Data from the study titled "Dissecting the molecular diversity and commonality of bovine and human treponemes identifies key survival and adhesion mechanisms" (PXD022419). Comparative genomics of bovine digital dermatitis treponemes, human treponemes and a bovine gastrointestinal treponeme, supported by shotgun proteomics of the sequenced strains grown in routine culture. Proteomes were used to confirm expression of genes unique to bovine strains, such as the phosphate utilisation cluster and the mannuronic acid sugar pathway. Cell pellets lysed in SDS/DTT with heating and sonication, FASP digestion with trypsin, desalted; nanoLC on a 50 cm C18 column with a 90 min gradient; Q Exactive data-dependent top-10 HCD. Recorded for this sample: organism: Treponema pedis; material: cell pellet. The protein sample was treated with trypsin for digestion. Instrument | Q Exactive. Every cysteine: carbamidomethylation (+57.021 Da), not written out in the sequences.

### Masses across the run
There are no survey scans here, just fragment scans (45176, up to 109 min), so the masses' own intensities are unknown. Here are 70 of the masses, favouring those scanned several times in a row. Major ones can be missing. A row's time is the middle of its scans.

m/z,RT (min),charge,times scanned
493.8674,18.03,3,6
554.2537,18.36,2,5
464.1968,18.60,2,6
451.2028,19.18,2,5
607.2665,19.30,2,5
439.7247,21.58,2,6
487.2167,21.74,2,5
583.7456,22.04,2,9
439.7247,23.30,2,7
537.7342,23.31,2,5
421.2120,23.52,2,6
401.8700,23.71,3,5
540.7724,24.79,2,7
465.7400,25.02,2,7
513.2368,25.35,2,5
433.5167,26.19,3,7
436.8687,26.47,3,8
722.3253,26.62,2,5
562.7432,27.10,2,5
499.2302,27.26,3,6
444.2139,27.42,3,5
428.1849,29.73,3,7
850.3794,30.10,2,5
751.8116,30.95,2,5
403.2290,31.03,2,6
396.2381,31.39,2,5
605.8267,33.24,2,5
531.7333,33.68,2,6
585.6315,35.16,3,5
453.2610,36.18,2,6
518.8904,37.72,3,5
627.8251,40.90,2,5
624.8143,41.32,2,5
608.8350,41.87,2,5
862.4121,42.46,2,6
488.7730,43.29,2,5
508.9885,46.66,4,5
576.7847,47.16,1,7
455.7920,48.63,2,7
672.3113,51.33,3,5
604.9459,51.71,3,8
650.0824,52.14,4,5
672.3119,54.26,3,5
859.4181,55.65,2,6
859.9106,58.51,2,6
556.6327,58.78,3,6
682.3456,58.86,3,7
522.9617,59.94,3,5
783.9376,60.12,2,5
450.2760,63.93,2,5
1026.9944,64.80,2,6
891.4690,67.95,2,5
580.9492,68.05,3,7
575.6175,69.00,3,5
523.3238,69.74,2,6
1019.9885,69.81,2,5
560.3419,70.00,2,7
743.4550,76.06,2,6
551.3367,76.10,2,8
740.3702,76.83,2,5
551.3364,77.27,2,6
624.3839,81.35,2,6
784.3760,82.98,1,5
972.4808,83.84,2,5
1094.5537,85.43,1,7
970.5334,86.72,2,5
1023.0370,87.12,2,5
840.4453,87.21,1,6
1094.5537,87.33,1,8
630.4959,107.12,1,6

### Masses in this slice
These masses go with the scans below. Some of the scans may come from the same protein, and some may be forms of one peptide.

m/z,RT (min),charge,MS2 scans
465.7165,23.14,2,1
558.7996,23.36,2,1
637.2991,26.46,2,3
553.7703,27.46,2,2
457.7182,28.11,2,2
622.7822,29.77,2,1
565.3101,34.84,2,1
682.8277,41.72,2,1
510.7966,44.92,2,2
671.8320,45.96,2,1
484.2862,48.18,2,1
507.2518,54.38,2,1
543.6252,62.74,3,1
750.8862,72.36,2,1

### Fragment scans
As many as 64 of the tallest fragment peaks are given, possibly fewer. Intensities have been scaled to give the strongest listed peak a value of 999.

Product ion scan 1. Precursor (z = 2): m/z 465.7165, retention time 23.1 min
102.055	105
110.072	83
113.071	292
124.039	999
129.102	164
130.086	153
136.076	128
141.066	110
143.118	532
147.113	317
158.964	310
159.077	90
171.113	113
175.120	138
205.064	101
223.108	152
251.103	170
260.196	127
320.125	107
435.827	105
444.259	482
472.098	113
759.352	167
Interpretation: GM(+15.99)SYSELK 90%
Source protein: corrinoid adenosyltransferase (cobO, S5ZLS1, Treponema pedis)
Fragment annotation:
  147.11 y(1)
  129.10 y(1)-H2O
  130.09 y(1)-NH3
  136.08 Imm-Y
  260.20 y(2)
  141.07 b(2)-CH4SO
  102.06 Imm-E
  205.06 b(2)

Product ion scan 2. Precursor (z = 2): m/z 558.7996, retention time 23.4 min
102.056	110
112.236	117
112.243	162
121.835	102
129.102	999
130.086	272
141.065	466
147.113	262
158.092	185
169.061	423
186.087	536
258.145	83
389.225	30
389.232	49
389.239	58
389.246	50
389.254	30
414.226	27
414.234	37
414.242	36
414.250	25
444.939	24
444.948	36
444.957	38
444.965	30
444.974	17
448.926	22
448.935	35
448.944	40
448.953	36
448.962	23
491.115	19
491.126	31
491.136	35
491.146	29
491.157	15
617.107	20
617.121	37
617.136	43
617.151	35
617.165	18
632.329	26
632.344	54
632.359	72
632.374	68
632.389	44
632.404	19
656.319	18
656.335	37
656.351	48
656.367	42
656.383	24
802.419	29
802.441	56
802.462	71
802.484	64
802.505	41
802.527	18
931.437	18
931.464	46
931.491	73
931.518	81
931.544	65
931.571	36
Interpretation: ANEGLDKIEK 98%
Source protein: corrinoid adenosyltransferase (cobO, S5ZLS1, Treponema pedis)
Fragment annotation:
  129.10 y(1)-H2O
  186.09 b(2)
  169.06 b(2)-NH3
  130.09 y(1)-NH3
  147.11 y(1)
  158.09 a(2)
  102.06 Imm-E
  258.15 y(2)-H2O
  931.52 y(8)
  632.36 y(5)
  802.46 y(7)
  389.24 y(3)
  414.23 internal GLDK

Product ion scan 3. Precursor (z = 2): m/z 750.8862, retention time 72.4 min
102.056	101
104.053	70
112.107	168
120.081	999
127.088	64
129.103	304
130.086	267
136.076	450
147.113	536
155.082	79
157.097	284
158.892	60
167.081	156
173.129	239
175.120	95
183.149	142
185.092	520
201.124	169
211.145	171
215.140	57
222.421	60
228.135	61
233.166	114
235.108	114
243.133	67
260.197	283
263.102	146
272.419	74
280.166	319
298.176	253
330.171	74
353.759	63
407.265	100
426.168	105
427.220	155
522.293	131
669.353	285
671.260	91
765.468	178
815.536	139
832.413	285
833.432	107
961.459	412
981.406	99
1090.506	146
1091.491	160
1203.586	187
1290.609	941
Interpretation: IPSLEEYFDFIK 99%
Source protein: Glycerophosphoryl diester phosphodiesterase (TPE_0586, S5ZKK9, Treponema pedis)
Fragment annotation:
  120.08 Imm-F
  1290.61 y(10)
  147.11 y(1)
  185.09 internal PS
  136.08 Imm-Y
  961.46 y(7)
  280.17 b(3)-H2O
  129.10 y(1)-H2O
  832.41 b(7)
  669.35 b(6)
  157.10 internal PS-CO
  260.20 y(2)
  130.09 y(1)-NH3
  298.18 b(3)
  173.13 internal SL-CO
  1203.59 y(9)
  211.15 b(2)
  201.12 internal SL
  167.08 internal PS-H2O
  427.22 internal PSLE
  1090.51 y(8)
  263.10 internal FD
  183.15 a(2)
  522.29 y(4)
  235.11 internal FD-CO
  426.17 internal YFD
  102.06 Imm-E
  407.27 y(3)
  243.13 internal LE
  215.14 internal LE-CO

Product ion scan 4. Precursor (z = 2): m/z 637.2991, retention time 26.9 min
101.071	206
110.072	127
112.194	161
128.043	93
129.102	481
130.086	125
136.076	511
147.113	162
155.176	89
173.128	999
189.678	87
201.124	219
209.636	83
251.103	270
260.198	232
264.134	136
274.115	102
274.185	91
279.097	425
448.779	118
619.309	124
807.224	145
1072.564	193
Interpretation: not identified

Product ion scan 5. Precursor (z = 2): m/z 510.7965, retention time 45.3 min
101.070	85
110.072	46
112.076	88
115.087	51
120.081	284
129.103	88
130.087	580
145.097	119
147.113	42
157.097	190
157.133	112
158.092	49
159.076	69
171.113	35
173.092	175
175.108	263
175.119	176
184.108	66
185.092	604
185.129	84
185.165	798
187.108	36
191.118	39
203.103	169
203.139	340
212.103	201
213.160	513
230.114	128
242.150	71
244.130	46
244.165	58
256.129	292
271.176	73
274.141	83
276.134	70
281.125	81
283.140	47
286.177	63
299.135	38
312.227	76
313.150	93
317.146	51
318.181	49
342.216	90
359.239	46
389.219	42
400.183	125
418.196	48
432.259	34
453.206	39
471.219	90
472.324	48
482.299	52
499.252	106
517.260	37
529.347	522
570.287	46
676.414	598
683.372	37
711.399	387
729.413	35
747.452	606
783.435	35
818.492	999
Interpretation: TTAAFGLALR 99%
Source protein: corrinoid adenosyltransferase (cobO, S5ZLS1, Treponema pedis)
Fragment annotation:
  818.49 y(8)
  747.45 y(7)
  185.09 b(2)-H2O
  676.41 y(6)
  529.35 y(5)
  256.13 b(3)-H2O
  120.08 Imm-F
  175.11 a(2)
  175.12 y(1)
  173.09 internal TA
  203.10 b(2)
  145.10 internal TA-CO
  157.13 internal LA-CO
  342.22 y(3)-NH3
  185.13 internal LA
  274.14 b(3)
  271.18 y(2)-NH3
  242.15 internal GLA
  276.13 internal AFG
  158.09 y(1)-NH3
  318.18 internal FGL
  472.32 y(4)
  359.24 y(3)
  244.13 internal TAA
  389.22 internal AFGL
  171.11 internal GL

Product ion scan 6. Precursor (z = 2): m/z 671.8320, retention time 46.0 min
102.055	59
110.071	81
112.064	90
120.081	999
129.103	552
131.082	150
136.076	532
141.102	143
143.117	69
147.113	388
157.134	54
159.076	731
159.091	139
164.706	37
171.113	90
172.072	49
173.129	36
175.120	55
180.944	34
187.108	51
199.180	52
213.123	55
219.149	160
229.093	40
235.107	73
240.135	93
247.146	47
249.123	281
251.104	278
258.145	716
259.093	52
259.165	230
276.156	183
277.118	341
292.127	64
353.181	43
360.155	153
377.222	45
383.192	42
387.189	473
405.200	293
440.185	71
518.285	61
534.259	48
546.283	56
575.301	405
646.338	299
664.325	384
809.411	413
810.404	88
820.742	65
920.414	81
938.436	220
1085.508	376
Interpretation: TGVFEYAGIEEK 99%
Source protein: Glycerophosphoryl diester phosphodiesterase (TPE_0586, S5ZKK9, Treponema pedis)
Fragment annotation:
  120.08 Imm-F
  159.08 b(2)
  258.15 b(3)
  129.10 y(1)-H2O
  136.08 Imm-Y
  387.19 y(3)-H2O
  809.41 y(7)
  575.30 y(5)
  147.11 y(1)
  1085.51 y(9)
  277.12 internal FE
  646.34 y(6)
  405.20 y(3)
  249.12 internal FE-CO
  938.44 y(8)
  276.16 y(2)
  219.15 internal VF-CO
  131.08 a(2)
  240.14 b(3)-H2O
  171.11 internal GI
  235.11 internal YA
  143.12 internal GI-CO
  292.13 internal YAG
  518.29 y(4)
  102.06 Imm-E
  259.09 internal EE
  534.26 b(5)
  247.15 internal VF

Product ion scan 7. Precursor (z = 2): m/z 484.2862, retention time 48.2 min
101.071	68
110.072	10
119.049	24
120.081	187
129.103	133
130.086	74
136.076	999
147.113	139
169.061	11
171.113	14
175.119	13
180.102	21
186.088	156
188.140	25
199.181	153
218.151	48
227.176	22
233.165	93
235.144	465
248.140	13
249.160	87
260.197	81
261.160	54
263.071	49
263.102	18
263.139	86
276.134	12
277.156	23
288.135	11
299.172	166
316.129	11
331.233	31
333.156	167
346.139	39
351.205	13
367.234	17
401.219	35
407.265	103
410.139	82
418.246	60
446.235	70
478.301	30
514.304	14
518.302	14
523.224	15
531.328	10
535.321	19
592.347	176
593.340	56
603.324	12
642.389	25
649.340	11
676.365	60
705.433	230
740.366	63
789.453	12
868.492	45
Interpretation: VYIGQFLK 99%
Source protein: corrinoid adenosyltransferase (cobO, S5ZLS1, Treponema pedis)
Fragment annotation:
  136.08 Imm-Y
  235.14 a(2)
  705.43 y(6)
  120.08 Imm-F
  592.35 y(5)
  333.16 internal GQF
  299.17 internal IGQ
  186.09 internal GQ
  147.11 y(1)
  129.10 y(1)-H2O
  407.27 y(3)
  233.17 internal FL-CO
  249.16 internal YI-CO
  263.14 b(2)
  260.20 y(2)
  130.09 y(1)-NH3
  101.07 Imm-Q
  261.16 internal FL
  868.49 y(7)
  277.16 internal YI
  535.32 y(4)
  518.30 y(4)-NH3
  171.11 internal IG
  248.14 internal QF-CO
  276.13 internal QF

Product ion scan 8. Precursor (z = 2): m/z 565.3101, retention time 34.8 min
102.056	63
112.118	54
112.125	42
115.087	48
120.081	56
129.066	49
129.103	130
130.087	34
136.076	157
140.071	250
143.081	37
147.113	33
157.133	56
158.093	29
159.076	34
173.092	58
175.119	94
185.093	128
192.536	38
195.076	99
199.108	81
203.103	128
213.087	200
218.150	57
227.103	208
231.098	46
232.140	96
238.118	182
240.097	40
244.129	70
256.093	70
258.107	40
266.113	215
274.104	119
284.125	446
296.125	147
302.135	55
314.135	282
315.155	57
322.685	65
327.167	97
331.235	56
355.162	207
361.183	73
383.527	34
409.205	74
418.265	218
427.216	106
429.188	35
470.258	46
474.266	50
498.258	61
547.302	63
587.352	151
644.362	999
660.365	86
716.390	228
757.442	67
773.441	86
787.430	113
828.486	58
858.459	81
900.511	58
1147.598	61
Interpretation: ETAALPESLAK 99%
Source protein: Sporulation repeat-containing protein (TPE_1750, S6A8Q2, Treponema pedis)
Fragment annotation:
  644.36 y(6)
  284.13 b(3)-H2O
  314.14 internal PES
  418.27 y(4)
  355.16 b(4)-H2O
  213.09 b(2)-H2O
  296.13 internal PES-H2O
  129.10 y(1)-H2O
  203.10 a(2)
  427.22 internal LPES
  244.13 internal TAA
  757.44 y(7)
  322.69 y(6)(2+)
  102.06 a(1)
  547.30 y(5)
  498.26 internal PESLA
  828.49 y(8)
  218.15 y(2)
  331.24 y(3)
  302.14 b(3)
  231.10 b(2)
  130.09 y(1)-NH3
  147.11 y(1)
Likely co-fragmented peptide: ASDAAEIIEGR (2+, m/z 566.29): b(2) 159.08, y(1) 175.12, y(2) 232.14, b(3) 274.10, y(3) 361.18, y(4) 474.27, y(5) 587.35, y(6) 716.39, y(7) 787.43

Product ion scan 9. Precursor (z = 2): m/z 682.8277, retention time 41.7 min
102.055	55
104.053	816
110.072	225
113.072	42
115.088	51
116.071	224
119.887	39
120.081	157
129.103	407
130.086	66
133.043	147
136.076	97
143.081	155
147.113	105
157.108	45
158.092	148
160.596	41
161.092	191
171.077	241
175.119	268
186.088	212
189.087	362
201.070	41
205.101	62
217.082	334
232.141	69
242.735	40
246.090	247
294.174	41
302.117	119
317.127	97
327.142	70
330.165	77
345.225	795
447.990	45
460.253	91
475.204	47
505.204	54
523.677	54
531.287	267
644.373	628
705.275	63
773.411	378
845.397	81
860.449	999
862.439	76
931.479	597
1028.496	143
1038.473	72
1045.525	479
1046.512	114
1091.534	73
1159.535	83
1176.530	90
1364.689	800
Interpretation: STMNASEIADLGR 99%
Source protein: Sporulation repeat-containing protein (TPE_1750, S6A8Q2, Treponema pedis)
Fragment annotation:
  860.45 y(8)
  104.05 Imm-M
  345.23 y(3)
  644.37 y(6)
  931.48 y(9)
  1045.53 y(10)
  773.41 y(7)
  189.09 b(2)
  217.08 internal SE
  175.12 y(1)
  531.29 y(5)
  246.09 internal MN
  171.08 b(2)-H2O
  186.09 internal NA
  161.09 a(2)
  158.09 y(1)-NH3
  1028.50 y(10)-NH3
  302.12 b(3)-H2O
  317.13 internal MNA
  460.25 y(4)
  1159.54 y(11)-NH3
  330.17 internal SEI
  232.14 y(2)
  102.06 Imm-E
  505.20 b(5)
  157.11 y(1)-H2O

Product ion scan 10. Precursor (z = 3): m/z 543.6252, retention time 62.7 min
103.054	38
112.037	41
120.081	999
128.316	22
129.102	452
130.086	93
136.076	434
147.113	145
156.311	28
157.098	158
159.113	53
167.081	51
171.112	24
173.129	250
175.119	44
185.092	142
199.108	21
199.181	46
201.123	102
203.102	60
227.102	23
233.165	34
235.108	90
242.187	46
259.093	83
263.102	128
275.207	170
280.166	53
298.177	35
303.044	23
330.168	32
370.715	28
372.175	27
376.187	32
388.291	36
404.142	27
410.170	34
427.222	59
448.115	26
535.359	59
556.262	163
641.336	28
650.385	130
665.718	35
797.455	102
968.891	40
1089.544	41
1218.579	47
Against scan 3, the neutral mass is about 128.10 Da heavier. Shared peaks include scan 3's b(3) and y(1). Moved by the same mass: that scan's y(2) to 388.29 (y(3) here), y(3) to 535.36 (y(4) here), y(4) to 650.39 (y(5) here).
Interpretation: IPSLEEYFDFIKK 99%
Source protein: Glycerophosphoryl diester phosphodiesterase (TPE_0586, S5ZKK9, Treponema pedis)
Fragment annotation:
  120.08 Imm-F
  129.10 y(1)-H2O
  136.08 Imm-Y
  173.13 internal SL-CO
  275.21 y(2)
  556.26 internal PSLEE
  157.10 internal PS-CO
  147.11 y(1)
  185.09 internal PS
  650.39 y(5)
  263.10 internal FD
  201.12 internal SL
  797.46 y(6)
  130.09 y(1)-NH3
  235.11 internal FD-CO
  259.09 internal EE
  535.36 y(4)
  280.17 b(3)-H2O
  167.08 internal PS-H2O
  242.19 internal IK
  388.29 y(3)
  298.18 b(3)
  410.17 internal FDF
  376.19 internal DFI
  330.17 internal SLE
  372.18 internal LEE

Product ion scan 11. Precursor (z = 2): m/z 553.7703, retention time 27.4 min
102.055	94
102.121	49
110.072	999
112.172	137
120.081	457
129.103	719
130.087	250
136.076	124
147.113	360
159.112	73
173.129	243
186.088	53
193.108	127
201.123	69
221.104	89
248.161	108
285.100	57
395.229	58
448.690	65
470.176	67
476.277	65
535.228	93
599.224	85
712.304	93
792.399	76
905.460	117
Interpretation: HM(+15.99)NAEIFTK 99%
Source protein: Sporulation repeat-containing protein (TPE_1750, S6A8Q2, Treponema pedis)
Fragment annotation:
  110.07 Imm-H
  129.10 y(1)-H2O
  120.08 Imm-F
  147.11 y(1)
  130.09 y(1)-NH3
  248.16 y(2)
  102.06 Imm-E
  535.23 b(5)-CH4SO
  712.30 b(6)
  221.10 b(2)-CH4SO
  599.22 b(5)
  470.18 b(4)
  395.23 y(3)
  285.10 b(2)
  186.09 internal NA

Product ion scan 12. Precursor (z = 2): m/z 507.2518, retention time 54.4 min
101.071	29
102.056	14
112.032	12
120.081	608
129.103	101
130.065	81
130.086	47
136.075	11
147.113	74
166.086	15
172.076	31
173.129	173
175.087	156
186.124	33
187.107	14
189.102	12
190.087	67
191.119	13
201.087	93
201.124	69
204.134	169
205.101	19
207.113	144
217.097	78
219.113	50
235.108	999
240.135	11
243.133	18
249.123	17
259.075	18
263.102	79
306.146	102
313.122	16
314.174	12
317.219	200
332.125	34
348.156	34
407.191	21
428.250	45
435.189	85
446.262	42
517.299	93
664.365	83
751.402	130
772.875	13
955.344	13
Interpretation: DFSFAELGK 99%
Source protein: Glycerophosphoryl diester phosphodiesterase (TPE_0586, S5ZKK9, Treponema pedis)
Fragment annotation:
  235.11 a(2)
  120.08 Imm-F
  317.22 y(3)
  204.13 y(2)
  751.40 y(7)
  306.15 internal SFA
  129.10 y(1)-H2O
  201.09 internal AE
  517.30 y(5)
  435.19 internal SFAE
  664.37 y(6)
  263.10 b(2)
  147.11 y(1)
  219.11 internal FA
  130.09 y(1)-NH3
  428.25 y(4)-H2O
  446.26 y(4)
  332.13 b(3)-H2O
  348.16 internal FAE
  186.12 y(2)-H2O
  243.13 internal EL
  187.11 y(2)-NH3
  102.06 Imm-E
  191.12 internal FA-CO
  314.17 internal AEL

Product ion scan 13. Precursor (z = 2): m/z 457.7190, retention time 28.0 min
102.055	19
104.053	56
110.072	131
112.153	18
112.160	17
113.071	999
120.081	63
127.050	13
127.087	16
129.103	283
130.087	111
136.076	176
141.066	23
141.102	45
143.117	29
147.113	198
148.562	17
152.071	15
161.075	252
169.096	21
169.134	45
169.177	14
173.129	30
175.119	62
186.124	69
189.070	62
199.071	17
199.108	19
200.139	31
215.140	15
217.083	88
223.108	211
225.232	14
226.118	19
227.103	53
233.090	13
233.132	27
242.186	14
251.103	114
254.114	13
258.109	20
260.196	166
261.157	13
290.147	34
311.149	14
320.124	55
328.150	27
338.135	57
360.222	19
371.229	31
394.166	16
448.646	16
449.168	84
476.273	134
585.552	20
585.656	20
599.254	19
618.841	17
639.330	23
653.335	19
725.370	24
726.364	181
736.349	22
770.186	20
Compared with scan 1, this peptide measures about 16.00 Da lighter. Recurring here: that scan's y(1) and y(2). Moved by the same mass: scan 1's b(2) to 189.07.
Interpretation: GMSYSELK 99%
Source protein: corrinoid adenosyltransferase (cobO, S5ZLS1, Treponema pedis)
Fragment annotation:
  129.10 y(1)-H2O
  161.08 a(2)
  147.11 y(1)
  726.36 y(6)
  136.08 Imm-Y
  260.20 y(2)
  476.27 y(4)
  130.09 y(1)-NH3
  189.07 b(2)
  338.14 internal SYS
  104.05 Imm-M
  320.12 internal SYS-H2O
  371.23 y(3)-H2O
  639.33 y(5)
  102.06 Imm-E
  242.19 y(2)-H2O

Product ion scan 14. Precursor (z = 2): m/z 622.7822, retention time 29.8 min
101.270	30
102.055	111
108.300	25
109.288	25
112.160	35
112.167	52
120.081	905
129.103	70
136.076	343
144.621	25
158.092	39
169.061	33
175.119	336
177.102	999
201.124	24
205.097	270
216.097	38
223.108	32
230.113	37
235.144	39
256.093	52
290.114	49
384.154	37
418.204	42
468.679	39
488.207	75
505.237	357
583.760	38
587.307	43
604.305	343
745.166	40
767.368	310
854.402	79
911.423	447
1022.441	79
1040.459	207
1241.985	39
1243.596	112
Interpretation: GFEGSYVSQDR 99%
Source protein: Sporulation repeat-containing protein (TPE_1750, S6A8Q2, Treponema pedis)
Fragment annotation:
  177.10 a(2)
  120.08 Imm-F
  911.42 y(8)
  505.24 y(4)
  604.31 y(5)
  136.08 Imm-Y
  175.12 y(1)
  767.37 y(6)
  205.10 b(2)
  1040.46 y(9)
  102.06 Imm-E
  854.40 y(7)
  488.21 y(4)-NH3
  418.20 y(3)
  158.09 y(1)-NH3
  216.10 internal SQ

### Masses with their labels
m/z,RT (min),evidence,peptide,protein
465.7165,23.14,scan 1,GM(+15.99)SYSELK,cobO
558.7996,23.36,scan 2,ANEGLDKIEK,cobO
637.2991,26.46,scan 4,unlabelled,-
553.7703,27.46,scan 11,HM(+15.99)NAEIFTK,Sporulation repeat-containing protein (S6A8Q2)
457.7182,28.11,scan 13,GMSYSELK,cobO
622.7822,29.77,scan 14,GFEGSYVSQDR,Sporulation repeat-containing protein (S6A8Q2)
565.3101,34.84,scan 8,ETAALPESLAK,Sporulation repeat-containing protein (S6A8Q2)
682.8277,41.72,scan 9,STMNASEIADLGR,Sporulation repeat-containing protein (S6A8Q2)
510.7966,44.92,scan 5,TTAAFGLALR,cobO
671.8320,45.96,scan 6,TGVFEYAGIEEK,Glycerophosphoryl diester phosphodiesterase (S5ZKK9)
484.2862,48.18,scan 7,VYIGQFLK,cobO
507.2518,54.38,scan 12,DFSFAELGK,Glycerophosphoryl diester phosphodiesterase (S5ZKK9)
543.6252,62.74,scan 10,IPSLEEYFDFIKK,Glycerophosphoryl diester phosphodiesterase (S5ZKK9)
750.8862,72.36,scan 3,IPSLEEYFDFIK,Glycerophosphoryl diester phosphodiesterase (S5ZKK9)

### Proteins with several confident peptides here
- Scans 1, 2, 5, 7 and 13: 4 peptides of corrinoid adenosyltransferase (cobO, S5ZLS1, Treponema pedis). These scans cover residues 17-26, 34-49 and 80-89 of its 171 residues.
- Scans 3, 6, 10 and 12: 4 peptides of Glycerophosphoryl diester phosphodiesterase (TPE_0586, S5ZKK9, Treponema pedis). These scans cover residues 67-75, 99-111 and 122-133 of its 250 residues.
- Scans 8, 9, 11 and 14: 4 peptides of Sporulation repeat-containing protein (TPE_1750, S6A8Q2, Treponema pedis). These scans cover residues 35-47, 117-127, 232-240 and 273-283 of its 286 residues.